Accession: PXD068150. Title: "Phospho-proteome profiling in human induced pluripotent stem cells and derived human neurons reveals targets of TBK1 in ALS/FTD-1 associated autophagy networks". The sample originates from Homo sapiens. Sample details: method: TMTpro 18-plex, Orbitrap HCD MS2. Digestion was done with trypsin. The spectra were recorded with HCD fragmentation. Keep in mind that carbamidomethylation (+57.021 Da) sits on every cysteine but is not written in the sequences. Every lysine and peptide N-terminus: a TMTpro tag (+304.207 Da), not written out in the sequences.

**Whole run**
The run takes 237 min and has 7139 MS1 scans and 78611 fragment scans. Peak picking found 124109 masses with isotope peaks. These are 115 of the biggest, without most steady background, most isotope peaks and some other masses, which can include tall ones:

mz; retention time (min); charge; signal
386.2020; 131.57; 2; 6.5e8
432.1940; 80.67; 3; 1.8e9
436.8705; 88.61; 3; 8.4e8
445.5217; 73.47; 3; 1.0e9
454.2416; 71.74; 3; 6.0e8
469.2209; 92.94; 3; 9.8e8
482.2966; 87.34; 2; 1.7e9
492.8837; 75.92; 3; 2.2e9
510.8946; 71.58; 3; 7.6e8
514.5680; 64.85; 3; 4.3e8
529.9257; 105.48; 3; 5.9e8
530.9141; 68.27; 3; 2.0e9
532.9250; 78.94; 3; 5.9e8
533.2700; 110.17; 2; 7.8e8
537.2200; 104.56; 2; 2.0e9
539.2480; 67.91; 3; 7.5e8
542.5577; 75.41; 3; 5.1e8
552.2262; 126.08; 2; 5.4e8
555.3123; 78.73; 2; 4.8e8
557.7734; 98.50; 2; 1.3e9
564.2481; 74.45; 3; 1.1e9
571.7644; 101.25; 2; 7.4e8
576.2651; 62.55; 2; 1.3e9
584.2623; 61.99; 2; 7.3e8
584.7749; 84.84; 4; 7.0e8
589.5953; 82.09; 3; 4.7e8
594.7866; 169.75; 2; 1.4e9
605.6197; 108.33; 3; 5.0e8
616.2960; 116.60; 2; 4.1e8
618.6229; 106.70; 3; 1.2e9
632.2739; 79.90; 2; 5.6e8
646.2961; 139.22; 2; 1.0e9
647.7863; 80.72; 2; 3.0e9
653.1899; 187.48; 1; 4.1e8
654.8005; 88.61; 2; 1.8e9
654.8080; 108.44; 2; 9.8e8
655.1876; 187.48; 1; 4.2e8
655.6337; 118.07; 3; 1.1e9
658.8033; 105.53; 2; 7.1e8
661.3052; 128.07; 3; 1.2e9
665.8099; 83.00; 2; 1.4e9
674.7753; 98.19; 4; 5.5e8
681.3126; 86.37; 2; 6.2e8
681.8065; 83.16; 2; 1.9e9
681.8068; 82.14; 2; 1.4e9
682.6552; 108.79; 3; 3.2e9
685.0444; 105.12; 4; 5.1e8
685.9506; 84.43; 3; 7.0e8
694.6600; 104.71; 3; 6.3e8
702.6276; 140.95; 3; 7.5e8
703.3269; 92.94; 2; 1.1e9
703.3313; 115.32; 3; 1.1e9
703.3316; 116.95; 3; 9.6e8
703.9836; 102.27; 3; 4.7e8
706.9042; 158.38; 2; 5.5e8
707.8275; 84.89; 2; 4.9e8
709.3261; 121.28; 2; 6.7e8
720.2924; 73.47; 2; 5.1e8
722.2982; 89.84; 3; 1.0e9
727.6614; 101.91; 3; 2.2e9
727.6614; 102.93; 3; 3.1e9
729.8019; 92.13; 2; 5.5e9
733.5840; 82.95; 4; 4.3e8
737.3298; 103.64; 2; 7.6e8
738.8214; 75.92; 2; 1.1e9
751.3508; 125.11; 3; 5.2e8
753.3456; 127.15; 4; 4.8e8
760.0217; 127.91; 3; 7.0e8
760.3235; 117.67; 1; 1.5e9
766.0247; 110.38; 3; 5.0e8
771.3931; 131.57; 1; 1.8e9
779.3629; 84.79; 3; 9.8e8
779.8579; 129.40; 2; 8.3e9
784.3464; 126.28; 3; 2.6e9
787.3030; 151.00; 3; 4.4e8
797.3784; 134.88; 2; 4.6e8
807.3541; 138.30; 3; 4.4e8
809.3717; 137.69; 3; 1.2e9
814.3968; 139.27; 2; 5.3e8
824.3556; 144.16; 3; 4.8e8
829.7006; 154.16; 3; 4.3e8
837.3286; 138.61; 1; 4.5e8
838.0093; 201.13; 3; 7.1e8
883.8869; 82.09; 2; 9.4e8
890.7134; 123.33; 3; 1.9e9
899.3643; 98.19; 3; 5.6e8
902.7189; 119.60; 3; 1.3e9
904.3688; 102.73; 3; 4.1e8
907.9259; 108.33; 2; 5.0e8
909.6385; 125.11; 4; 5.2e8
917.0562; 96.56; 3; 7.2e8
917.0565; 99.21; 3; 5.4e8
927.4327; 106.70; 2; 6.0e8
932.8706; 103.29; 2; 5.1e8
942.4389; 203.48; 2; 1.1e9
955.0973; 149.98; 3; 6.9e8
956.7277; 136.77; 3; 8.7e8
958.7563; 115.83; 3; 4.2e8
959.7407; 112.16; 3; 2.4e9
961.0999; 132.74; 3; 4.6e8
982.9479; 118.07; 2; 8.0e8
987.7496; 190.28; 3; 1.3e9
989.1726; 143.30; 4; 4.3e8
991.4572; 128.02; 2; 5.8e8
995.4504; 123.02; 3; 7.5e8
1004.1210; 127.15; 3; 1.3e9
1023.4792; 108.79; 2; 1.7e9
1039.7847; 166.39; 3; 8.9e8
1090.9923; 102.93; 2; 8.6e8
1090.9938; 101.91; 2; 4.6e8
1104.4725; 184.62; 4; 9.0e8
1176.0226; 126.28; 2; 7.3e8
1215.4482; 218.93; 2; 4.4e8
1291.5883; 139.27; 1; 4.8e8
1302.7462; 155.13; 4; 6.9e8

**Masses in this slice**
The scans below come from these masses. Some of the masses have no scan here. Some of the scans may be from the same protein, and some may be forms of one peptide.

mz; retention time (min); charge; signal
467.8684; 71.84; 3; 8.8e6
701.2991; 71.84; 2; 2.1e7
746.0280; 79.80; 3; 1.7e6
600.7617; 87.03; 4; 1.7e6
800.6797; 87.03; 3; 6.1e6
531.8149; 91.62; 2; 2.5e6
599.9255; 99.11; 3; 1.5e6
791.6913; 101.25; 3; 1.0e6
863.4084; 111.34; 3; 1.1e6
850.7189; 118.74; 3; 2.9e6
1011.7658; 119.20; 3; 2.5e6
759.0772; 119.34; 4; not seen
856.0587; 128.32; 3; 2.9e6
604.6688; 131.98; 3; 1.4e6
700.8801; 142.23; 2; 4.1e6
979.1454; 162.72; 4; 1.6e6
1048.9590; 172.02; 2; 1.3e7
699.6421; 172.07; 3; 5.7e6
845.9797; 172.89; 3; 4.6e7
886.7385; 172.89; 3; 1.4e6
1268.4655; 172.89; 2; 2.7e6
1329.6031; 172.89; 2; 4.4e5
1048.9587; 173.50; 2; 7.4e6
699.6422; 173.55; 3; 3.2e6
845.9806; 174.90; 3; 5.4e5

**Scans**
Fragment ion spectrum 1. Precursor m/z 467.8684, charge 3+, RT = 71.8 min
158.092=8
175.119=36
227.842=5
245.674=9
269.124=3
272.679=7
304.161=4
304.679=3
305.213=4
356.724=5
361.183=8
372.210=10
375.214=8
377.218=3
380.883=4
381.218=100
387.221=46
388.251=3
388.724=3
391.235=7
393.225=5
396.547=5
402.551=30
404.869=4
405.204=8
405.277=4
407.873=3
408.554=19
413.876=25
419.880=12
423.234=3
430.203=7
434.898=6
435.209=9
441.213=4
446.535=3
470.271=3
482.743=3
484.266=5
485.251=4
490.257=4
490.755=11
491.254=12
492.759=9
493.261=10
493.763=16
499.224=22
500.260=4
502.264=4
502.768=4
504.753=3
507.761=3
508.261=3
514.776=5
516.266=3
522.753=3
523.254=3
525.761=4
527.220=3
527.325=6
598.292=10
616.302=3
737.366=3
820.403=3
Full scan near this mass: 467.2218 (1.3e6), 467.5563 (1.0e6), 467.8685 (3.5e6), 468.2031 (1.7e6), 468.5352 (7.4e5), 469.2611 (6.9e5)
Interpretation: M(ox)RVS(ph)S(ph)GER (90%)
Source protein: Peptidyl-prolyl cis-trans isomerase G (PPIG, Q13427)
Fragment annotation:
m/z 175.119: y1 +R
m/z 304.161: y2 +E
m/z 361.183: y3 +G
m/z 304.679: b2^2 +M(ox)R
m/z 158.092: y1-17
m/z 430.203: y4-98
m/z 388.724: b4-98^2
m/z 435.209: parent-98^3
m/z 446.535: parent-64^3
m/z 305.213: cleaved tag

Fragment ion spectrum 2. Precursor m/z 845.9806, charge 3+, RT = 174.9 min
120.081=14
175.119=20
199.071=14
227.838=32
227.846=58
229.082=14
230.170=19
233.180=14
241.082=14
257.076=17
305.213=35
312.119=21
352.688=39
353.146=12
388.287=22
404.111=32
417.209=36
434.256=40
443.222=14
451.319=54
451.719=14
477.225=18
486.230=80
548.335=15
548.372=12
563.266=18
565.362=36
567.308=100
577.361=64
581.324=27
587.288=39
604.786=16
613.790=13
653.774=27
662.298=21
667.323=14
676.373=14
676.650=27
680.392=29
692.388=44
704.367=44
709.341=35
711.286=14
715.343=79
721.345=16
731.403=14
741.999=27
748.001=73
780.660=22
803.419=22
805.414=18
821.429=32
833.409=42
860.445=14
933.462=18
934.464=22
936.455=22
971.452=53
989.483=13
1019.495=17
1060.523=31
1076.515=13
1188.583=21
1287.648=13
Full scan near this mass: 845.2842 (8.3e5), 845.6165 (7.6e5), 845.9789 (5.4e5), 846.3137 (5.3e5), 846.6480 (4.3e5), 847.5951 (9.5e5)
Interpretation: FDHES(ph)S(ph)PGT(ph)DEDKS(ph)G (98%)
Source protein: Peptidyl-prolyl cis-trans isomerase G (PPIG, Q13427)
Fragment annotation:
m/z 567.308: b2 +FD
m/z 704.367: b3 +H
m/z 352.688: b3^2
m/z 833.409: b4 +E
m/z 417.209: b4^2
m/z 577.361: y3-98
m/z 692.388: y4-98
m/z 821.429: y5-98
m/z 936.455: y6-98
m/z 451.719: b5-98^2
m/z 676.373: a3
m/z 805.414: a4
m/z 120.081: imm(F)
m/z 305.213: cleaved tag

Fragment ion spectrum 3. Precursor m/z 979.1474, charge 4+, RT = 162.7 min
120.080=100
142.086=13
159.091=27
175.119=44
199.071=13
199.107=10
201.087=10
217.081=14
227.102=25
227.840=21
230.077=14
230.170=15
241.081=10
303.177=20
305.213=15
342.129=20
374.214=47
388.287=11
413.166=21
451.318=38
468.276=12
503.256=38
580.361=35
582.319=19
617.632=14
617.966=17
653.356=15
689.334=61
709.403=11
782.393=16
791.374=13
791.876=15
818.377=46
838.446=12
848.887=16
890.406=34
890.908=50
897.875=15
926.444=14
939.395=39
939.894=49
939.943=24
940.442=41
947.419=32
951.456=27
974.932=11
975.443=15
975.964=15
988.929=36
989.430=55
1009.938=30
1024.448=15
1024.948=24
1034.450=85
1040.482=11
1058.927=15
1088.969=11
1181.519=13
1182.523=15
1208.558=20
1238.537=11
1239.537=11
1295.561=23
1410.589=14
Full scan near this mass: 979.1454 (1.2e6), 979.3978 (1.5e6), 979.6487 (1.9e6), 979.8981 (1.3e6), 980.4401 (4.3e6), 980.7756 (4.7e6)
Interpretation: YNAES(ph)TERESQDT(ph)VAENDDGGFSEEWEAQR (65%) / YNAEST(ph)ERESQDT(ph)VAENDDGGFSEEWEAQR (15%) / YNAESTERES(ph)QDT(ph)VAENDDGGFSEEWEAQR (15%)
Source protein: Presenilin-1 (PSEN1, P49768)
Fragment annotation (first sequence):
m/z 175.119: y1 +R
m/z 303.177: y2 +Q
m/z 374.214: y3 +A
m/z 503.256: y4 +E
m/z 689.334: y5 +W
m/z 818.377: y6 +E
m/z 947.419: y7 +E
m/z 1034.450: y8 +S
m/z 1181.519: y9 +F
m/z 1238.537: y10 +G
m/z 1295.561: y11 +G
m/z 1410.589: y12 +D
m/z 468.276: b1 +Y
m/z 582.319: b2 +N
m/z 653.356: b3 +A
m/z 782.393: b4 +E
m/z 897.875: b12^2
m/z 791.374: b11-98^2
m/z 848.887: b12-98^2
m/z 939.395: b13-98^2
m/z 988.929: b14-98^2
m/z 1024.448: b15-98^2
m/z 1088.969: b16-98^2
m/z 199.071: ES-18 internal
m/z 201.087: AE internal
m/z 217.081: ES internal
m/z 230.077: ND internal
m/z 120.080: imm(F)
m/z 159.091: imm(W)
m/z 305.213: cleaved tag
m/z 791.876: b11-98^2 M+1
m/z 939.894: b13-98^2 M+1
m/z 989.430: b14-98^2 M+1
m/z 1024.948: b15-98^2 M+1
m/z 1182.523: y9 M+1
m/z 1239.537: y10 M+1

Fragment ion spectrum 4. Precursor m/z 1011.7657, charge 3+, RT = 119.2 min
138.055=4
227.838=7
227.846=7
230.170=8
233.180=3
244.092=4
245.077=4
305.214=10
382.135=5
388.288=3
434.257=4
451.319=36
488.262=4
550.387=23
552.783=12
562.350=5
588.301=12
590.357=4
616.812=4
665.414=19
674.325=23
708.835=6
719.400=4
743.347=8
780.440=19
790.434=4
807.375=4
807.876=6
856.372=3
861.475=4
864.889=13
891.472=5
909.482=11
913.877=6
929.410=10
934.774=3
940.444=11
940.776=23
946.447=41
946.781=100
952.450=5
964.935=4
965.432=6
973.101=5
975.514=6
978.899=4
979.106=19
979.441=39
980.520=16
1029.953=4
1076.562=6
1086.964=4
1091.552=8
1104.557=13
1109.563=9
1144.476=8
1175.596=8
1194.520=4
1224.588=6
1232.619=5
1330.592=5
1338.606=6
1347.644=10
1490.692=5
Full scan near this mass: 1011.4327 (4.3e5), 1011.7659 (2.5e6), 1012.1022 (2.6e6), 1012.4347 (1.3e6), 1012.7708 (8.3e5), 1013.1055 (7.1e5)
Interpretation: EREAANEAGDS(ph)S(ph)QDEAEDDVK (99%)
Source protein: DNA-directed RNA polymerase III subunit RPC5 (POLR3E, Q9NVU0)
Fragment annotation:
m/z 451.319: y1 +K
m/z 550.387: y2 +V
m/z 665.414: y3 +D
m/z 780.440: y4 +D
m/z 909.482: y5 +E
m/z 980.520: y6 +A
m/z 1109.563: y7 +E
m/z 1224.588: y8 +D
m/z 434.257: b1 +E
m/z 590.357: b2 +R
m/z 719.400: b3 +E
m/z 790.434: b4 +A
m/z 861.475: b5 +A
m/z 975.514: b6 +N
m/z 488.262: b6^2
m/z 1104.557: b7 +E
m/z 552.783: b7^2
m/z 1175.596: b8 +A
m/z 588.301: b8^2
m/z 1232.619: b9 +G
m/z 616.812: b9^2
m/z 1347.644: b10 +D
m/z 674.325: b10^2
m/z 891.472: y5-18
m/z 1091.552: y7-18
m/z 708.835: b11-98^2
m/z 856.372: b13-98^2
m/z 913.877: b14-98^2
m/z 1076.562: a7
m/z 979.106: parent-98^3
m/z 244.092: NE internal
m/z 245.077: DE internal
m/z 305.214: cleaved tag
m/z 979.441: parent-98^3 M+1

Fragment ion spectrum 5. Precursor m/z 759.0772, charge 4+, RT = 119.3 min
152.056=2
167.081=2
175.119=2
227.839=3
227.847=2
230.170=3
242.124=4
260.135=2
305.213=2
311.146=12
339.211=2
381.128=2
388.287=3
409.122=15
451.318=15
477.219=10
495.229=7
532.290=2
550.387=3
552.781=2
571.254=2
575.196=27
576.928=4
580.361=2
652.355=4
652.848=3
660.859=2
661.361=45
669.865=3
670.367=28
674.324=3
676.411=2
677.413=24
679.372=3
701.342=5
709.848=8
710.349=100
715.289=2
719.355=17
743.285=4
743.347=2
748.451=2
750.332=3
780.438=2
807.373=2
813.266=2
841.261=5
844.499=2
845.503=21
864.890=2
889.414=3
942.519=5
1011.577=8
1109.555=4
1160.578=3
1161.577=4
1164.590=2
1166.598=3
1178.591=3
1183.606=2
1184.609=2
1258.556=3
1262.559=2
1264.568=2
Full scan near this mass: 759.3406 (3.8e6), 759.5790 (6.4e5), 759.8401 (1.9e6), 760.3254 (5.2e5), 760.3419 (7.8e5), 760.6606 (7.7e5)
The same neutral mass as scan 4, at another charge and at about the same time. The peaks in common include that scan's b7^2, b10^2, y1, y2, y4 and y7.
Interpretation: EREAANEAGDS(ph)S(ph)QDEAEDDVK (90%)
Source protein: DNA-directed RNA polymerase III subunit RPC5 (POLR3E, Q9NVU0)
Fragment annotation:
m/z 451.318: y1 +K
m/z 550.387: y2 +V
m/z 780.438: y4 +DD
m/z 1109.555: y7 +EAE
m/z 552.781: b7^2
m/z 674.324: b10^2 +AGD
m/z 305.213: cleaved tag

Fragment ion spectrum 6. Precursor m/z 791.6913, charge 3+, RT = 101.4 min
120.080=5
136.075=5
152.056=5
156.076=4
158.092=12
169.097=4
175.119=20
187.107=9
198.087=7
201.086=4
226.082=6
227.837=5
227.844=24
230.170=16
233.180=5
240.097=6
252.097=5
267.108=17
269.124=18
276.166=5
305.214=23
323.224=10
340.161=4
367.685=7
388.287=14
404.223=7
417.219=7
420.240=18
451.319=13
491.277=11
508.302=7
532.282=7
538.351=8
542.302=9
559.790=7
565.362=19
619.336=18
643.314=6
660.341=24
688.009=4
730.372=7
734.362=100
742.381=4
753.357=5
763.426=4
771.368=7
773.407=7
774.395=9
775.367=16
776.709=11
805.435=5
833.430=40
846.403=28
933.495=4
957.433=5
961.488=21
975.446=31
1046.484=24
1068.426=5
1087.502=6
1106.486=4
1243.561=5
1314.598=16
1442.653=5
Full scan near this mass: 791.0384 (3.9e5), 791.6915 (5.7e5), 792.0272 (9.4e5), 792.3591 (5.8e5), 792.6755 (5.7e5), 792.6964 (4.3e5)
Interpretation: DAQDVQAS(ph)QAEADQQQTR (99%)
Source protein: Ribosome-binding protein 1 (RRBP1, Q9P2E9)
Fragment annotation:
m/z 175.119: y1 +R
m/z 276.166: y2 +T
m/z 404.223: y3 +Q
m/z 532.282: y4 +Q
m/z 660.341: y5 +Q
m/z 775.367: y6 +D
m/z 846.403: y7 +A
m/z 975.446: y8 +E
m/z 1046.484: y9 +A
m/z 420.240: b1 +D
m/z 491.277: b2 +A
m/z 619.336: b3 +Q
m/z 734.362: b4 +D
m/z 833.430: b5 +V
m/z 961.488: b6 +Q
m/z 158.092: y1-17
m/z 643.314: y5-17
m/z 957.433: y8-18
m/z 1243.561: y11-98
m/z 1314.598: y12-98
m/z 1442.653: y13-98
m/z 771.368: y14-98^2
m/z 805.435: a5
m/z 933.495: a6
m/z 201.086: AE internal
m/z 305.214: cleaved tag

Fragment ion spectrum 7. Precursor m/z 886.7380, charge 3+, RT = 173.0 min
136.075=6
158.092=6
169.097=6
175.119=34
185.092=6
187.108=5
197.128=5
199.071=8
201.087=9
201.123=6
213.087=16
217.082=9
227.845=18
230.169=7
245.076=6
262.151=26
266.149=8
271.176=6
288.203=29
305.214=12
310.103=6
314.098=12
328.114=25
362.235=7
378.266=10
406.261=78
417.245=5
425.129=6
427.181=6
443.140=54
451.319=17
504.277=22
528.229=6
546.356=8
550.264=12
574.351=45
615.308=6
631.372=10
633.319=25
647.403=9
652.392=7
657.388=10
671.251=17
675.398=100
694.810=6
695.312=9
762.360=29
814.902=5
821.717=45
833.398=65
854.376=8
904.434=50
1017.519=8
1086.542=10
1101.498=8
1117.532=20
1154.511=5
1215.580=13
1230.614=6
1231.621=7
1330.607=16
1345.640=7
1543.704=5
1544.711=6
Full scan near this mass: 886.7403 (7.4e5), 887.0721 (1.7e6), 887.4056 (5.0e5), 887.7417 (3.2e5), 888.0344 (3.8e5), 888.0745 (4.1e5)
Interpretation: TPATPDDDLDES(ph)LAAEESELR (99%)
Source protein: Janus kinase and microtubule-interacting protein 2 (JAKMIP2, Q96AA8)
Fragment annotation:
m/z 175.119: y1 +R
m/z 288.203: y2 +L
m/z 417.245: y3 +E
m/z 504.277: y4 +S
m/z 633.319: y5 +E
m/z 762.360: y6 +E
m/z 833.398: y7 +A
m/z 904.434: y8 +A
m/z 1017.519: y9 +L
m/z 406.261: b1 +T
m/z 574.351: b3 +PA
m/z 675.398: b4 +T
m/z 1117.532: b8
m/z 1230.614: b9 +L
m/z 1345.640: b10 +D
m/z 158.092: y1-17
m/z 271.176: y2-17
m/z 615.308: y5-18
m/z 1086.542: y10-98
m/z 1215.580: y11-98
m/z 1330.607: y12-98
m/z 657.388: b4-18
m/z 1543.704: b12-98
m/z 378.266: a1
m/z 546.356: a3
m/z 647.403: a4
m/z 169.097: PA internal
m/z 185.092: PD-28 internal
m/z 199.071: ES-18 internal
m/z 201.087: AE internal
m/z 213.087: PD internal
m/z 217.082: ES internal
m/z 245.076: DE internal
m/z 328.114: PDD internal
m/z 443.140: PDDD internal
m/z 671.251: PDDDLD internal
m/z 305.214: cleaved tag
m/z 1231.621: b9 M+1
m/z 1544.711: b12-98 M+1

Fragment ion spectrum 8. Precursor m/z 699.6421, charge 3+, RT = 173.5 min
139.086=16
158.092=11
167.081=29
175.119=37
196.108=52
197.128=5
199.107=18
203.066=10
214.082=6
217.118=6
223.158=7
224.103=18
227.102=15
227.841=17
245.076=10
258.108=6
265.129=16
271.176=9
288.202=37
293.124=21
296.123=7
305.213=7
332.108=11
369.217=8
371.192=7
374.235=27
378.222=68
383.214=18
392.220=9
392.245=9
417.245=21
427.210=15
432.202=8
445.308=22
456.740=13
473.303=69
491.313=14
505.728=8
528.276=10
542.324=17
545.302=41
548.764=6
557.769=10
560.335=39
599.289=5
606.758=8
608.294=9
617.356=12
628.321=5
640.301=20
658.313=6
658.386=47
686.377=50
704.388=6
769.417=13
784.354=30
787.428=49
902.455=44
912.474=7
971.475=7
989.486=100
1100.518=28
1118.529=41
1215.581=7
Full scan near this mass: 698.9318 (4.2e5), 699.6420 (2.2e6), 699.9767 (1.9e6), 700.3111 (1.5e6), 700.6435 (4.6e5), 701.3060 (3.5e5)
Interpretation: SVS(ph)GS(ph)PESDELQELR (80%) / S(ph)VSGS(ph)PESDELQELR (20%)
Source protein: Treslin (TICRR, Q7Z2Z1)
Fragment annotation (first sequence):
m/z 175.119: y1 +R
m/z 288.202: y2 +L
m/z 417.245: y3 +E
m/z 545.302: y4 +Q
m/z 658.386: y5 +L
m/z 787.428: y6 +E
m/z 902.455: y7 +D
m/z 989.486: y8 +S
m/z 1118.529: y9 +E
m/z 1215.581: y10 +P
m/z 608.294: y10^2
m/z 392.245: b1 +S
m/z 491.313: b2 +V
m/z 658.313: b3 +S(ph)
m/z 158.092: y1-17
m/z 271.176: y2-17
m/z 528.276: y4-17
m/z 769.417: y6-18
m/z 971.475: y8-18
m/z 1100.518: y9-18
m/z 599.289: y10-18^2
m/z 473.303: b2-18
m/z 560.335: b3-98
m/z 640.301: b3-18
m/z 617.356: b4-98
m/z 784.354: b5-98
m/z 199.107: PE-28 internal
m/z 203.066: SD internal
m/z 227.102: PE internal
m/z 245.076: DE internal
m/z 258.108: QE internal
m/z 332.108: ESD internal
m/z 371.192: ELQ internal
m/z 305.213: cleaved tag

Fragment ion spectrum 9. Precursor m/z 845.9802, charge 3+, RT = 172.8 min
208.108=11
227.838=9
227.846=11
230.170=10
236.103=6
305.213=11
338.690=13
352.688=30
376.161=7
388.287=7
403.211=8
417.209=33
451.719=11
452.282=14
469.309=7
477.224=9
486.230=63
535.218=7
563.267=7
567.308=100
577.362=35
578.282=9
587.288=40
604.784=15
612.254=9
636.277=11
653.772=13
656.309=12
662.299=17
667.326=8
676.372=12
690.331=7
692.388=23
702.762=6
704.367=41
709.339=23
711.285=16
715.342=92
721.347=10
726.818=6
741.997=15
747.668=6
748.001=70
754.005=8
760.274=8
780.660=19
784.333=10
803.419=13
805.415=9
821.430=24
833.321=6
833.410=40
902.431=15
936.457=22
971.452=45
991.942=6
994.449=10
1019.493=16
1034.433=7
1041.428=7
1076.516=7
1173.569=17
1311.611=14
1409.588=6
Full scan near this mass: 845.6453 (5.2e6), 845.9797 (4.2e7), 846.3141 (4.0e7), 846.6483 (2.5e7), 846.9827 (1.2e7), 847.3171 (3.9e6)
The same precursor as scan 2, but 2 min earlier. The peaks in common include that scan's b2, b3, b3^2, b4 and b4^2.
Interpretation: FDHES(ph)S(ph)PGT(ph)DEDKS(ph)G (99%)
Source protein: Peptidyl-prolyl cis-trans isomerase G (PPIG, Q13427)
Fragment annotation:
m/z 1034.433: y6
m/z 452.282: b1 +F
m/z 567.308: b2 +D
m/z 704.367: b3 +H
m/z 352.688: b3^2
m/z 833.410: b4 +E
m/z 417.209: b4^2
m/z 577.362: y3-98
m/z 692.388: y4-98
m/z 821.430: y5-98
m/z 936.457: y6-98
m/z 636.277: y9-98^2
m/z 902.431: b5-98
m/z 451.719: b5-98^2
m/z 535.218: b6-98^2
m/z 612.254: b8-98^2
m/z 702.762: b9-98^2
m/z 760.274: b10-98^2
m/z 676.372: a3
m/z 805.415: a4
m/z 305.213: cleaved tag

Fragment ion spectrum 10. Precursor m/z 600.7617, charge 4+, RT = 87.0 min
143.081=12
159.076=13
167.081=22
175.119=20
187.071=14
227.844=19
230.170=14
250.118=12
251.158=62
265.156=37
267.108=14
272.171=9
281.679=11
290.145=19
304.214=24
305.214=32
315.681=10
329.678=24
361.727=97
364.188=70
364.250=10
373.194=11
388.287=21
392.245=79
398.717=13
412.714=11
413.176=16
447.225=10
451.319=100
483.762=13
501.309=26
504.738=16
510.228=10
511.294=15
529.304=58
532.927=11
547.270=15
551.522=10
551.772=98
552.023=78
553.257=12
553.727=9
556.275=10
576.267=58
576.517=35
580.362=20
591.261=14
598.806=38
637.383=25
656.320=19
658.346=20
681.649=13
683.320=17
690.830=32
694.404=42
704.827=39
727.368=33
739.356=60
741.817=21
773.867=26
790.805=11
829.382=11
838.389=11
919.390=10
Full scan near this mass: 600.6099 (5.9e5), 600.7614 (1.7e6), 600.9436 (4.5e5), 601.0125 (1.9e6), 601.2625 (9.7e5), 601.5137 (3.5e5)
Interpretation: SHES(ph)PS(ph)DTEEDDRK (99%)
Source protein: Forkhead box protein N3 (FOXN3, O00409)
Fragment annotation:
m/z 451.319: y1 +K
m/z 304.214: y2^2 +R
m/z 361.727: y3^2 +D
m/z 483.762: y5^2 +ED
m/z 598.806: y7^2 +TE
m/z 656.320: y8^2 +D
m/z 392.245: b1 +S
m/z 529.304: b2 +H
m/z 265.156: b2^2
m/z 658.346: b3 +E
m/z 329.678: b3^2
m/z 413.176: b4^2 +S(ph)
m/z 690.830: y9-98^2
m/z 739.356: y10-98^2
m/z 511.294: b2-18
m/z 727.368: b4-98
m/z 364.188: b4-98^2
m/z 412.714: b5-98^2
m/z 553.727: b7-98^2
m/z 790.805: b11-98^2
m/z 364.250: a1
m/z 501.309: a2
m/z 576.267: parent-98^4
m/z 267.108: HE internal
m/z 305.214: cleaved tag
m/z 576.517: parent-98^4 M+1

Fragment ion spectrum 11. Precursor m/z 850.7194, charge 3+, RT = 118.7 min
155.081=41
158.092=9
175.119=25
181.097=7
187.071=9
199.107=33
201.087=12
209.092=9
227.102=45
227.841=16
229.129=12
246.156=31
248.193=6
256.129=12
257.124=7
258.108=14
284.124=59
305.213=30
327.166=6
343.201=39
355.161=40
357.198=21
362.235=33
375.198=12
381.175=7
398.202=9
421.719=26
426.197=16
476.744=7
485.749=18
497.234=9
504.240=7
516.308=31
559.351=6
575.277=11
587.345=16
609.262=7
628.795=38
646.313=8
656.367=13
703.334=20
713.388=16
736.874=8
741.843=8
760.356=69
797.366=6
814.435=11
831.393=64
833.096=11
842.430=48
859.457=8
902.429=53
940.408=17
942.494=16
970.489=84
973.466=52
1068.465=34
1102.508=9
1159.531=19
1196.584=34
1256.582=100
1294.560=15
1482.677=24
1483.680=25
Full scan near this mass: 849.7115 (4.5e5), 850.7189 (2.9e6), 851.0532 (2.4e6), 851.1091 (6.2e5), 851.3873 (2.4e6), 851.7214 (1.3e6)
Interpretation: GPGAS(ph)GEQPEPGEAAAGGAAEEAR (99%)
Source protein: Golgi resident protein GCP60 (ACBD3, Q9H3P7)
Fragment annotation:
m/z 175.119: y1 +R
m/z 246.156: y2 +A
m/z 375.198: y3 +E
m/z 504.240: y4 +E
m/z 575.277: y5 +A
m/z 646.313: y6 +A
m/z 703.334: y7 +G
m/z 760.356: y8 +G
m/z 831.393: y9 +A
m/z 902.429: y10 +A
m/z 973.466: y11 +A
m/z 1102.508: y12 +E
m/z 1159.531: y13 +G
m/z 1256.582: y14 +P
m/z 628.795: y14^2
m/z 1482.677: y16 +PE
m/z 741.843: y16^2
m/z 362.235: b1 +G
m/z 516.308: b3 +PG
m/z 587.345: b4 +A
m/z 940.408: b7 +S(ph)GE
m/z 1068.465: b8 +Q
m/z 1294.560: b10 +PE
m/z 158.092: y1-17
m/z 229.129: y2-17
m/z 656.367: b5-98
m/z 713.388: b6-98
m/z 842.430: b7-98
m/z 970.489: b8-98
m/z 1196.584: b10-98
m/z 559.351: a4
m/z 155.081: PG internal
m/z 187.071: GE internal
m/z 199.107: PE-28 internal
m/z 201.087: EA internal
m/z 209.092: PE-18 internal
m/z 227.102: PE internal
m/z 257.124: AAGG internal
m/z 258.108: EQ internal
m/z 284.124: EPG internal
m/z 355.161: EQP internal
m/z 381.175: PEPG internal
m/z 426.197: PGEAA internal
m/z 497.234: PGEAAA internal
m/z 305.213: cleaved tag
m/z 1483.680: y16 M+1

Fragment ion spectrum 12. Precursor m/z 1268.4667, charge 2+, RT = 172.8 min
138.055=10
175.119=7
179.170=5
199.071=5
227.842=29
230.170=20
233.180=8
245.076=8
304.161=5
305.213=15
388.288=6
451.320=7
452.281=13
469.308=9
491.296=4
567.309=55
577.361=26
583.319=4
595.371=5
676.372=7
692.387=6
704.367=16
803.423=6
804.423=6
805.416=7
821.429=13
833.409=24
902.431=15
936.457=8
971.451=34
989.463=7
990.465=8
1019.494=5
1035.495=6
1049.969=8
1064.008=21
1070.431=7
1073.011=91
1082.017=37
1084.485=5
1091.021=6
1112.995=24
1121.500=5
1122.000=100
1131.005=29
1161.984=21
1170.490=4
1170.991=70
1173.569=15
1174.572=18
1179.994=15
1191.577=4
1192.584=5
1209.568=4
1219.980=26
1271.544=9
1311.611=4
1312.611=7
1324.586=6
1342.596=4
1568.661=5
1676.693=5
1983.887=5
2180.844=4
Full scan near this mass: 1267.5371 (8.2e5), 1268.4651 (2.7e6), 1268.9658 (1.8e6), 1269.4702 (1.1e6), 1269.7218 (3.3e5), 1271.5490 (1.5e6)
Same neutral mass as scan 9, in a different charge state and at about the same time. The peaks in common include scan 9's b1, b2, b3 and b4.
Interpretation: FDHES(ph)S(ph)PGT(ph)DEDKS(ph)G (95%)
Source protein: Peptidyl-prolyl cis-trans isomerase G (PPIG, Q13427)
Fragment annotation:
m/z 452.281: b1 +F
m/z 567.309: b2 +D
m/z 704.367: b3 +H
m/z 833.409: b4 +E
m/z 577.361: y3-98
m/z 692.387: y4-98
m/z 821.429: y5-98
m/z 936.457: y6-98
m/z 1271.544: y9-98
m/z 902.431: b5-98
m/z 676.372: a3
m/z 805.416: a4
m/z 305.213: cleaved tag

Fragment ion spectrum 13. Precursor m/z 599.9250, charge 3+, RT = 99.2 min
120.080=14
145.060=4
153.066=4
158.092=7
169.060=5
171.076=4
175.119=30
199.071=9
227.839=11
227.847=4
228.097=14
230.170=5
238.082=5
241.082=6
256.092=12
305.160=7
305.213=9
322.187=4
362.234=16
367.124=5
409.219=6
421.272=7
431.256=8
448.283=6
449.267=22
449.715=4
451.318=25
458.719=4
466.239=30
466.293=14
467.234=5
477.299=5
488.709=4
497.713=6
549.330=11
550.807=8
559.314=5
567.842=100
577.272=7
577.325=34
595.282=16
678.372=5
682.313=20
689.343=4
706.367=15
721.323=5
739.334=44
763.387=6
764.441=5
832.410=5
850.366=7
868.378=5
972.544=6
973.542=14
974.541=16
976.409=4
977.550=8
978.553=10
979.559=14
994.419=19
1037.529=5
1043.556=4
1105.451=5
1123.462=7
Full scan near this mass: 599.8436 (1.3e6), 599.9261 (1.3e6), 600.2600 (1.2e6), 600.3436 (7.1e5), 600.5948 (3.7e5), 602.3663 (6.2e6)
Interpretation: GSQEGS(ph)EGSEGSFR (99%)
Source protein: Forkhead box protein N3 (FOXN3, O00409)
Fragment annotation:
m/z 175.119: y1 +R
m/z 322.187: y2 +F
m/z 409.219: y3 +S
m/z 466.239: y4 +G
m/z 595.282: y5 +E
m/z 682.313: y6 +S
m/z 739.334: y7 +G
m/z 868.378: y8 +E
m/z 362.234: b1 +G
m/z 449.267: b2 +S
m/z 577.325: b3 +Q
m/z 706.367: b4 +E
m/z 763.387: b5 +G
m/z 158.092: y1-17
m/z 305.160: y2-17
m/z 577.272: y5-18
m/z 721.323: y7-18
m/z 850.366: y8-18
m/z 994.419: y10-98
m/z 497.713: y10-98^2
m/z 1123.462: y11-98
m/z 431.256: b2-18
m/z 559.314: b3-18
m/z 689.343: b4-17
m/z 832.410: b6-98
m/z 421.272: a2
m/z 549.330: a3
m/z 678.372: a4
m/z 145.060: GS internal
m/z 120.080: imm(F)
m/z 305.213: cleaved tag

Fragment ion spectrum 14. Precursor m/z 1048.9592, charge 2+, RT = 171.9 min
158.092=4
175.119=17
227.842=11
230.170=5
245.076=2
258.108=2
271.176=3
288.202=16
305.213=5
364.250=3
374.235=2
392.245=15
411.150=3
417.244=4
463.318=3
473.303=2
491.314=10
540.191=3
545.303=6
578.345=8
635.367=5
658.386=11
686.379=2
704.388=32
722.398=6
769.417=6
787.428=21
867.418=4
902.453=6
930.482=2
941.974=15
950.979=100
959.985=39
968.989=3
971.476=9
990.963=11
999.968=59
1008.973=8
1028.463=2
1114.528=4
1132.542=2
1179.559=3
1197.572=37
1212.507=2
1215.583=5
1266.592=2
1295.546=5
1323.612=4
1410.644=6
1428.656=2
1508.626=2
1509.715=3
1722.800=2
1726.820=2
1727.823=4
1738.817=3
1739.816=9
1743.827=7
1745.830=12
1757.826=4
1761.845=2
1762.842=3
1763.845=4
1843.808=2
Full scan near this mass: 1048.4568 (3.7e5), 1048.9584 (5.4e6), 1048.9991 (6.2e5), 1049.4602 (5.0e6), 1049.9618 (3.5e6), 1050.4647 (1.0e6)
Interpretation: SVSGS(ph)PES(ph)DELQELR (99%)
Source protein: Treslin (TICRR, Q7Z2Z1)
Fragment annotation:
m/z 175.119: y1 +R
m/z 288.202: y2 +L
m/z 417.244: y3 +E
m/z 545.303: y4 +Q
m/z 658.386: y5 +L
m/z 787.428: y6 +E
m/z 902.453: y7 +D
m/z 1295.546: y10 +PES(ph)
m/z 392.245: b1 +S
m/z 491.314: b2 +V
m/z 578.345: b3 +S
m/z 635.367: b4 +G
m/z 1028.463: b7 +S(ph)PE
m/z 158.092: y1-17
m/z 271.176: y2-17
m/z 769.417: y6-18
m/z 971.476: y8-98
m/z 1197.572: y10-98
m/z 1508.626: y13-98
m/z 473.303: b2-18
m/z 704.388: b5-98
m/z 930.482: b7-98
m/z 1212.507: b9-98
m/z 364.250: a1
m/z 463.318: a2
m/z 999.968: parent-98^2
m/z 245.076: DE internal
m/z 258.108: QE internal
m/z 305.213: cleaved tag

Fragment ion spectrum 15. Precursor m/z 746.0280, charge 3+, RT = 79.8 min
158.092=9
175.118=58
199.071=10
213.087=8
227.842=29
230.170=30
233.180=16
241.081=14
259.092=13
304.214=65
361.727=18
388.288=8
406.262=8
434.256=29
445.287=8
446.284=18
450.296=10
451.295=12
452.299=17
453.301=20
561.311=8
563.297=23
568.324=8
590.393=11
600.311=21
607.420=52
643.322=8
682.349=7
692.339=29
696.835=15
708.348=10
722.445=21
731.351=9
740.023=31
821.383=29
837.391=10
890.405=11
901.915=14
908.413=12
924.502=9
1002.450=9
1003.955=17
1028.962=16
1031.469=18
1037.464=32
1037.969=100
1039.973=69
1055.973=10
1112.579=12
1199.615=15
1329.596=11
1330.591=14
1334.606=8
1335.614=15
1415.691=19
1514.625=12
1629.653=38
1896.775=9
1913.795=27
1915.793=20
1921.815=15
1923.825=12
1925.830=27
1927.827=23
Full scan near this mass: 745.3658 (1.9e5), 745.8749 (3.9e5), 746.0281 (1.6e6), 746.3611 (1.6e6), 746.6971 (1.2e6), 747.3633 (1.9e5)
Interpretation: EEEESESSTSDDKR (99%)
Source protein: Transcription termination factor 4, mitochondrial (MTERF4, Q7Z6M4)
Fragment annotation:
m/z 175.118: y1 +R
m/z 607.420: y2 +K
m/z 304.214: y2^2
m/z 722.445: y3 +D
m/z 361.727: y3^2
m/z 924.502: y5 +SD
m/z 1112.579: y7 +ST
m/z 1199.615: y8 +S
m/z 600.311: y8^2
m/z 1415.691: y10 +SE
m/z 708.348: y10^2
m/z 837.391: y12^2 +EE
m/z 901.915: y13^2 +E
m/z 434.256: b1 +E
m/z 563.297: b2 +E
m/z 692.339: b3 +E
m/z 821.383: b4 +E
m/z 908.413: b5 +S
m/z 1037.464: b6 +E
m/z 1514.625: b11
m/z 1629.653: b12 +D
m/z 158.092: y1-17
m/z 590.393: y2-17
m/z 890.405: b5-18
m/z 406.262: a1
m/z 740.023: parent-18^3
m/z 241.081: EE-18 internal
m/z 259.092: EE internal

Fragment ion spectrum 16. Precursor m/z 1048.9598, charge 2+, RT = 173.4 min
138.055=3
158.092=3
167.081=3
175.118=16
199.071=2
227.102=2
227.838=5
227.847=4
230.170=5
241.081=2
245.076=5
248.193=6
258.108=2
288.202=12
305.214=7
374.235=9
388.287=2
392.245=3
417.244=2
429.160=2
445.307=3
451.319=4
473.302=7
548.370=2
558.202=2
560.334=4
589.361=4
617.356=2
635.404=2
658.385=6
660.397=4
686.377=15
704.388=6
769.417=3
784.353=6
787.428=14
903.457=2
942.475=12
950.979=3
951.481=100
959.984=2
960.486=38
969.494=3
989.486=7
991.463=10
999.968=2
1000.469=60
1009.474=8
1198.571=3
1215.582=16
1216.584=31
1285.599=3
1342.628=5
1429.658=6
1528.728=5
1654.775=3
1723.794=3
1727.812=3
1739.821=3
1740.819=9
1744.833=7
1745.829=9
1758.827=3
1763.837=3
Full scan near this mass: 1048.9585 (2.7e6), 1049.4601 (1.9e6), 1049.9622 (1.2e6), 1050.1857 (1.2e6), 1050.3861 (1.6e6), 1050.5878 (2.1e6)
The same precursor as scan 14. A modification may sit on another residue here, which would move the fragments between the two sites. Recurring here: that scan's b1, y1, y2, y3, y5 and y6.
Interpretation: SVS(ph)GS(ph)PESDELQELR (55%) / S(ph)VSGS(ph)PESDELQELR (45%)
Source protein: Treslin (TICRR, Q7Z2Z1)
Fragment annotation (first sequence):
m/z 175.118: y1 +R
m/z 288.202: y2 +L
m/z 417.244: y3 +E
m/z 658.385: y5 +LQ
m/z 787.428: y6 +E
m/z 989.486: y8 +SD
m/z 1215.582: y10 +PE
m/z 392.245: b1 +S
m/z 158.092: y1-17
m/z 769.417: y6-18
m/z 473.302: b2-18
m/z 560.334: b3-98
m/z 617.356: b4-98
m/z 784.353: b5-98
m/z 999.968: parent-98^2
m/z 429.160: PESD internal
m/z 558.202: PESDE internal
m/z 305.214: cleaved tag

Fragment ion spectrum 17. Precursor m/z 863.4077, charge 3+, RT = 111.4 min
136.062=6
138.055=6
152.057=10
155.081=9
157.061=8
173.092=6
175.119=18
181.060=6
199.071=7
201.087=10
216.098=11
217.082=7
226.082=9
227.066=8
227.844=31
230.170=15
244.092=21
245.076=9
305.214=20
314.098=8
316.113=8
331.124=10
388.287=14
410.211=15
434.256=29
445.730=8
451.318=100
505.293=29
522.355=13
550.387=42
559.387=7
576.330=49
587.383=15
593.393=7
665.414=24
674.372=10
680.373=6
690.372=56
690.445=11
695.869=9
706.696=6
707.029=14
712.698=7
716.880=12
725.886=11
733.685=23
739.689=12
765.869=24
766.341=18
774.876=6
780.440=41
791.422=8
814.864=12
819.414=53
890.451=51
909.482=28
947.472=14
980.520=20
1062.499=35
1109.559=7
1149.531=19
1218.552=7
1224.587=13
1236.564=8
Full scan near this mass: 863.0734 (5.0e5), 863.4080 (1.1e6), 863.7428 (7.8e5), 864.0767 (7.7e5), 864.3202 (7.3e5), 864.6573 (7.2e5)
Relative to scan 4, the neutral mass is about 445.07 Da lighter. The peaks in common include that scan's y1, y2, y3, y4, y5, y6, y7 and y8.
Interpretation: EAANEAGDSSQDEAEDDVK (99%)
Source protein: DNA-directed RNA polymerase III subunit RPC5 (POLR3E, Q9NVU0)
Fragment annotation:
m/z 451.318: y1 +K
m/z 550.387: y2 +V
m/z 665.414: y3 +D
m/z 780.440: y4 +D
m/z 909.482: y5 +E
m/z 980.520: y6 +A
m/z 1109.559: y7 +E
m/z 1224.587: y8 +D
m/z 434.256: b1 +E
m/z 505.293: b2 +A
m/z 576.330: b3 +A
m/z 690.372: b4 +N
m/z 819.414: b5 +E
m/z 890.451: b6 +A
m/z 947.472: b7 +G
m/z 1062.499: b8 +D
m/z 1149.531: b9 +S
m/z 1236.564: b10 +S
m/z 1218.552: b10-18
m/z 791.422: a5
m/z 173.092: EA-28 internal
m/z 201.087: EA internal
m/z 216.098: SQ internal
m/z 217.082: DE-28 internal
m/z 226.082: NE-18 internal
m/z 227.066: DE-18 internal
m/z 244.092: NE internal
m/z 245.076: DE internal
m/z 316.113: DEA internal
m/z 331.124: SQD internal
m/z 305.214: cleaved tag

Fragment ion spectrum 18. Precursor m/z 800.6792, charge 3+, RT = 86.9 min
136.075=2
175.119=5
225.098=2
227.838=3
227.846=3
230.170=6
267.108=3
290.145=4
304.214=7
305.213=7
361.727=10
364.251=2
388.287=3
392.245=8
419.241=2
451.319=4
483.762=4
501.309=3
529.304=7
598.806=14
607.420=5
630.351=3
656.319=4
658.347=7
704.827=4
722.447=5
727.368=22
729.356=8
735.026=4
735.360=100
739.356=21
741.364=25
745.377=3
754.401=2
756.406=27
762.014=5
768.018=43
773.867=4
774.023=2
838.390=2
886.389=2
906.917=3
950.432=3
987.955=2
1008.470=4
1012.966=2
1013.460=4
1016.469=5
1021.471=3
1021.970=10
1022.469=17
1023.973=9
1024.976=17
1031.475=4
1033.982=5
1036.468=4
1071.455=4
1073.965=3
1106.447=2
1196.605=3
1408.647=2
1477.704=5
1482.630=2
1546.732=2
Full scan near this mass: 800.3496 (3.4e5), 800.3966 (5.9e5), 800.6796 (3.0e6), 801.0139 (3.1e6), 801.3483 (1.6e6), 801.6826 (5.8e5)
The same neutral mass as scan 10, at another charge and at about the same time. Recurring here: that scan's b2, b3, y1, y2^2, y3^2, y5^2, y7^2 and y8^2.
Interpretation: SHES(ph)PS(ph)DTEEDDRK (99%)
Source protein: Forkhead box protein N3 (FOXN3, O00409)
Fragment annotation:
m/z 451.319: y1 +K
m/z 607.420: y2 +R
m/z 304.214: y2^2
m/z 722.447: y3 +D
m/z 361.727: y3^2
m/z 419.241: y4^2 +D
m/z 483.762: y5^2 +E
m/z 1196.605: y7 +TE
m/z 598.806: y7^2
m/z 656.319: y8^2 +D
m/z 392.245: b1 +S
m/z 529.304: b2 +H
m/z 658.347: b3 +E
m/z 1477.704: y10-98
m/z 739.356: y10-98^2
m/z 727.368: b4-98
m/z 1106.447: b7-98
m/z 364.251: a1
m/z 501.309: a2
m/z 630.351: a3
m/z 768.018: parent-98^3
m/z 305.213: cleaved tag

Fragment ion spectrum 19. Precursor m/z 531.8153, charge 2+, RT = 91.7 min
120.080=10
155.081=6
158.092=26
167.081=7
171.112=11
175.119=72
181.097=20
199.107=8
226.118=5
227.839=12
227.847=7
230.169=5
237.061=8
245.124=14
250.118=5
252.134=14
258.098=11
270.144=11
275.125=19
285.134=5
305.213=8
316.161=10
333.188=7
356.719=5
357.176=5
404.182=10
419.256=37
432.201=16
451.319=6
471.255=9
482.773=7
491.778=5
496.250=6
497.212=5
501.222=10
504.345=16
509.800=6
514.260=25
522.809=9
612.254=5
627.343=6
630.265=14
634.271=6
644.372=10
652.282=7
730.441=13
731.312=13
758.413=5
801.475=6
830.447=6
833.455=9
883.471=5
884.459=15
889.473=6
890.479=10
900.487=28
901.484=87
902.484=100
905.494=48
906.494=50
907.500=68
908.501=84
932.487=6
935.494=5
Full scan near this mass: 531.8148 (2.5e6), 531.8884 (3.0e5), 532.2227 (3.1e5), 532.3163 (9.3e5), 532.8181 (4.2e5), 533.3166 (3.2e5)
Interpretation: no confident match

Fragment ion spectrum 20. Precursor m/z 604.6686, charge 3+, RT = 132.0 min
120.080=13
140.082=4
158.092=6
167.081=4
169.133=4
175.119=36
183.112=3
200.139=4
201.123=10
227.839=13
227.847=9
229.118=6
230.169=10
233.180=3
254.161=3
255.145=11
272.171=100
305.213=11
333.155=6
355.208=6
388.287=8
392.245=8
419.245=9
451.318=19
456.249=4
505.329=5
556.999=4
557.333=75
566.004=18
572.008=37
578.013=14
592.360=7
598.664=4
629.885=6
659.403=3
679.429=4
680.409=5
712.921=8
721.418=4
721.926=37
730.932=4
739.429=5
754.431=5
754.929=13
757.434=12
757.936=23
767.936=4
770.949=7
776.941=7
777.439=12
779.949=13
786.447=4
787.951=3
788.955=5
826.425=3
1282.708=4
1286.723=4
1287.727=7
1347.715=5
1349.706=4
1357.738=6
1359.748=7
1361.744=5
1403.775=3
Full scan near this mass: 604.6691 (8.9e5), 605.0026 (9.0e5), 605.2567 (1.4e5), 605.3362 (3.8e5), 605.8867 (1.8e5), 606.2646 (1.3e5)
Interpretation: SLSFSKTT(ph)PR (99%)
Source protein: Treslin (TICRR, Q7Z2Z1)
Fragment annotation:
m/z 175.119: y1 +R
m/z 272.171: y2 +P
m/z 392.245: b1 +S
m/z 505.329: b2 +L
m/z 592.360: b3 +S
m/z 739.429: b4 +F
m/z 629.885: b6^2 +SK
m/z 680.409: b7^2 +T
m/z 158.092: y1-17
m/z 254.161: y2-18
m/z 255.145: y2-17
m/z 355.208: y3-98
m/z 721.418: b4-18
m/z 721.926: b8-98^2
m/z 572.008: parent-98^3
m/z 598.664: parent-18^3
m/z 183.112: LS-18 internal
m/z 201.123: LS internal
m/z 120.080: imm(F)
m/z 305.213: cleaved tag

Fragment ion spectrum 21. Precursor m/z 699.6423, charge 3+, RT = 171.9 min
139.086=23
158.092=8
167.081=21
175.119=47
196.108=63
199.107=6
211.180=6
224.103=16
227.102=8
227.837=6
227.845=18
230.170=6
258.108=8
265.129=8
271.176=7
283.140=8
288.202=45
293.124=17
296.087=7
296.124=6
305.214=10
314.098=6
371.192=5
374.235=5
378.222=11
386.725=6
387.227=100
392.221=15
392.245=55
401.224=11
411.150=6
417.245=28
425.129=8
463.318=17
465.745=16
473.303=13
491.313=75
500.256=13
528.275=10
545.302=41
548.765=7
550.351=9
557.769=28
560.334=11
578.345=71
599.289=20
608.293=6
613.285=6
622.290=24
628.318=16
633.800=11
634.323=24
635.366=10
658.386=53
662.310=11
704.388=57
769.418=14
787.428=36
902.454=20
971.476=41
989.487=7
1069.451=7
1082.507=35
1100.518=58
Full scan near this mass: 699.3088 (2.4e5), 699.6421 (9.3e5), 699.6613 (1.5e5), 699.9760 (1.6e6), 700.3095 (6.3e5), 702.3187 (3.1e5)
Same neutral mass as scan 14, in a different charge state and at about the same time. Recurring here: scan 14's b4, y1, y2, y3, y4, y5, y6 and y7.
Interpretation: SVSGS(ph)PES(ph)DELQELR (99%)
Source protein: Treslin (TICRR, Q7Z2Z1)
Fragment annotation:
m/z 175.119: y1 +R
m/z 288.202: y2 +L
m/z 417.245: y3 +E
m/z 545.302: y4 +Q
m/z 658.386: y5 +L
m/z 787.428: y6 +E
m/z 902.454: y7 +D
m/z 1069.451: y8 +S(ph)
m/z 392.245: b1 +S
m/z 491.313: b2 +V
m/z 578.345: b3 +S
m/z 635.366: b4 +G
m/z 158.092: y1-17
m/z 271.176: y2-17
m/z 528.275: y4-17
m/z 769.418: y6-18
m/z 971.476: y8-98
m/z 1100.518: y9-98
m/z 599.289: y10-98^2
m/z 473.303: b2-18
m/z 560.334: b3-18
m/z 704.388: b5-98
m/z 463.318: a2
m/z 550.351: a3
m/z 199.107: PE-28 internal
m/z 227.102: PE internal
m/z 258.108: QE internal
m/z 371.192: ELQ internal
m/z 305.214: cleaved tag

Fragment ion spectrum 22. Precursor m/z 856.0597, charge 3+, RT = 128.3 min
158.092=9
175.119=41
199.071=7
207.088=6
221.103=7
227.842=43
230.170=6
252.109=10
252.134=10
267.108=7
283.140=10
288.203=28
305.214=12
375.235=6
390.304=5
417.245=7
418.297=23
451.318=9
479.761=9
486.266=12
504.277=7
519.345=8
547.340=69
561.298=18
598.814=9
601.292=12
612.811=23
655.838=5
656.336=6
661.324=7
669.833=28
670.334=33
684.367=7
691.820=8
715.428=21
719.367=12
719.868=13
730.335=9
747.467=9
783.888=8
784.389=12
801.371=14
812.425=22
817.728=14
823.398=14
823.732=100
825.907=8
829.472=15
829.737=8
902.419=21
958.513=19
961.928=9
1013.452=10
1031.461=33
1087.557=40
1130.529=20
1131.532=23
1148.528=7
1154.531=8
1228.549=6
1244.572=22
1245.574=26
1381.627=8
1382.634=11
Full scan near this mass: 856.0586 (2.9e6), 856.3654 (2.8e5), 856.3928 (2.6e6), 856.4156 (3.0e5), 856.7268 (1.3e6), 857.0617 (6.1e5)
Interpretation: LEPANEEHNVETAEDS(ph)EIR (99%)
Source protein: Transcription termination factor 1 (TTF1, Q15361)
Fragment annotation:
m/z 175.119: y1 +R
m/z 288.203: y2 +I
m/z 417.245: y3 +E
m/z 418.297: b1 +L
m/z 547.340: b2 +E
m/z 715.428: b4 +PA
m/z 829.472: b5 +N
m/z 958.513: b6 +E
m/z 1087.557: b7 +E
m/z 612.811: b8^2 +H
m/z 669.833: b9^2 +N
m/z 719.367: b10^2 +V
m/z 783.888: b11^2 +E
m/z 158.092: y1-17
m/z 486.266: y4-98
m/z 601.292: y5-98
m/z 730.335: y6-98
m/z 801.371: y7-98
m/z 902.419: y8-98
m/z 1031.461: y9-98
m/z 1130.529: y10-98
m/z 1244.572: y11-98
m/z 1381.627: y12-98
m/z 661.324: b9-17^2
m/z 390.304: a1
m/z 519.345: a2
m/z 823.398: parent-98^3
m/z 252.109: HN internal
m/z 267.108: EH internal
m/z 283.140: PAN internal
m/z 305.214: cleaved tag
m/z 670.334: b9^2 M+1
m/z 719.868: b10^2 M+1
m/z 784.389: b11^2 M+1
m/z 1131.532: y10-98 M+1
m/z 1245.574: y11-98 M+1
m/z 1382.634: y12-98 M+1

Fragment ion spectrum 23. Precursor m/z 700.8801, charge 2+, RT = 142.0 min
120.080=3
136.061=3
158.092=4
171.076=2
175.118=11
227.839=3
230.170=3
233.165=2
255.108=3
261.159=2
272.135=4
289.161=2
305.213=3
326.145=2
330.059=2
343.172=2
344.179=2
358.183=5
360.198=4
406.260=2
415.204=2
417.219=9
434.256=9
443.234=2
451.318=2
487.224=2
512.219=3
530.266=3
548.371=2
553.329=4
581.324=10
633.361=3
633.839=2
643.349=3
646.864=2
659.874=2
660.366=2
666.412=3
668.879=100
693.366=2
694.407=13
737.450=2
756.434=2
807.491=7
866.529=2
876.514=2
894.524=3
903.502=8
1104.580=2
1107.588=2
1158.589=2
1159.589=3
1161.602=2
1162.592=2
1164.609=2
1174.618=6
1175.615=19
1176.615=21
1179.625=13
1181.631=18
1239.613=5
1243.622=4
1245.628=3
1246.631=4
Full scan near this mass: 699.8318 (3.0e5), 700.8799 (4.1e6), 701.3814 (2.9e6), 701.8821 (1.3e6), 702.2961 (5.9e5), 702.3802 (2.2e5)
Interpretation: EFLLSM(ox)ANR (99%)
Source protein: Peptidyl-prolyl cis-trans isomerase G (PPIG, Q13427)
Fragment annotation:
m/z 175.118: y1 +R
m/z 289.161: y2 +N
m/z 360.198: y3 +A
m/z 434.256: b1 +E
m/z 581.324: b2 +F
m/z 694.407: b3 +L
m/z 807.491: b4 +L
m/z 894.524: b5 +S
m/z 158.092: y1-17
m/z 272.135: y2-17
m/z 343.172: y3-17
m/z 443.234: y4-64
m/z 530.266: y5-64
m/z 643.349: y6-64
m/z 756.434: y7-64
m/z 903.502: y8-64
m/z 876.514: b5-18
m/z 406.260: a1
m/z 553.329: a2
m/z 666.412: a3
m/z 866.529: a5
m/z 668.879: parent-64^2
m/z 120.080: imm(F)
m/z 305.213: cleaved tag

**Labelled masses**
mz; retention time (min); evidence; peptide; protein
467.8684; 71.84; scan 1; M(ox)RVS(ph)S(ph)GER; PPIG
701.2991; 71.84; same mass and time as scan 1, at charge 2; M(ox)RVS(ph)S(ph)GER; PPIG
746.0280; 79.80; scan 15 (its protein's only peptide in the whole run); EEEESESSTSDDKR; MTERF4 (rests on one peptide)
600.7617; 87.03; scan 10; SHES(ph)PS(ph)DTEEDDRK; FOXN3
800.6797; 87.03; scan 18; SHES(ph)PS(ph)DTEEDDRK; FOXN3
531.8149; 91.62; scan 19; unassigned; -
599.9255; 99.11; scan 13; GSQEGS(ph)EGSEGSFR; FOXN3
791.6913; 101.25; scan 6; DAQDVQAS(ph)QAEADQQQTR; RRBP1
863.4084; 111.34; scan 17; EAANEAGDSSQDEAEDDVK; POLR3E
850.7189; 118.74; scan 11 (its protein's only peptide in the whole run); GPGAS(ph)GEQPEPGEAAAGGAAEEAR; ACBD3 (rests on one peptide)
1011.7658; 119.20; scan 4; EREAANEAGDS(ph)S(ph)QDEAEDDVK; POLR3E
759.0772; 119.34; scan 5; EREAANEAGDS(ph)S(ph)QDEAEDDVK; POLR3E
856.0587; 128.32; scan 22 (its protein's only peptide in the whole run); LEPANEEHNVETAEDS(ph)EIR; TTF1 (rests on one peptide)
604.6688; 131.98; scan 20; SLSFSKTT(ph)PR; TICRR
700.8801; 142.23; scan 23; EFLLSM(ox)ANR; PPIG
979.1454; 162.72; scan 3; YNAES(ph)TERESQDT(ph)VAENDDGGFSEEWEAQR (site uncertain); PSEN1
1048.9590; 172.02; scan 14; SVSGS(ph)PES(ph)DELQELR; TICRR
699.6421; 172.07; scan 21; SVSGS(ph)PES(ph)DELQELR; TICRR
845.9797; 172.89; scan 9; FDHES(ph)S(ph)PGT(ph)DEDKS(ph)G; PPIG
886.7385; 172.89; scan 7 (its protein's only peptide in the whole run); TPATPDDDLDES(ph)LAAEESELR; JAKMIP2 (rests on one peptide)
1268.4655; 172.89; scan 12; FDHES(ph)S(ph)PGT(ph)DEDKS(ph)G; PPIG
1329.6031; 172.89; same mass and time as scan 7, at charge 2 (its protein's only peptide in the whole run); TPATPDDDLDES(ph)LAAEESELR; JAKMIP2 (rests on one peptide)
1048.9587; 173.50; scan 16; SVS(ph)GS(ph)PESDELQELR (site uncertain); TICRR
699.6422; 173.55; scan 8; SVS(ph)GS(ph)PESDELQELR (site uncertain); TICRR
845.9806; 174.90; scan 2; FDHES(ph)S(ph)PGT(ph)DEDKS(ph)G; PPIG

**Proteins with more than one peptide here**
- Scans 1, 2, 9, 12 and 23: 3 peptides of Peptidyl-prolyl cis-trans isomerase G (PPIG, Q13427). These scans cover residues 107-115, 372-379 and 740-754 of its 754 residues.
- Scans 4, 5 and 17: 2 peptides of DNA-directed RNA polymerase III subunit RPC5 (POLR3E, Q9NVU0). These scans cover residues 151-171 of its 708 residues.
- Scans 8, 14, 16, 20 and 21: 2 peptides of Treslin (TICRR, Q7Z2Z1). These scans cover residues 834-848 and 1113-1122 of its 1910 residues.
- Scans 10, 13 and 18: 2 peptides of Forkhead box protein N3 (FOXN3, O00409). These scans cover residues 372-399 of its 490 residues.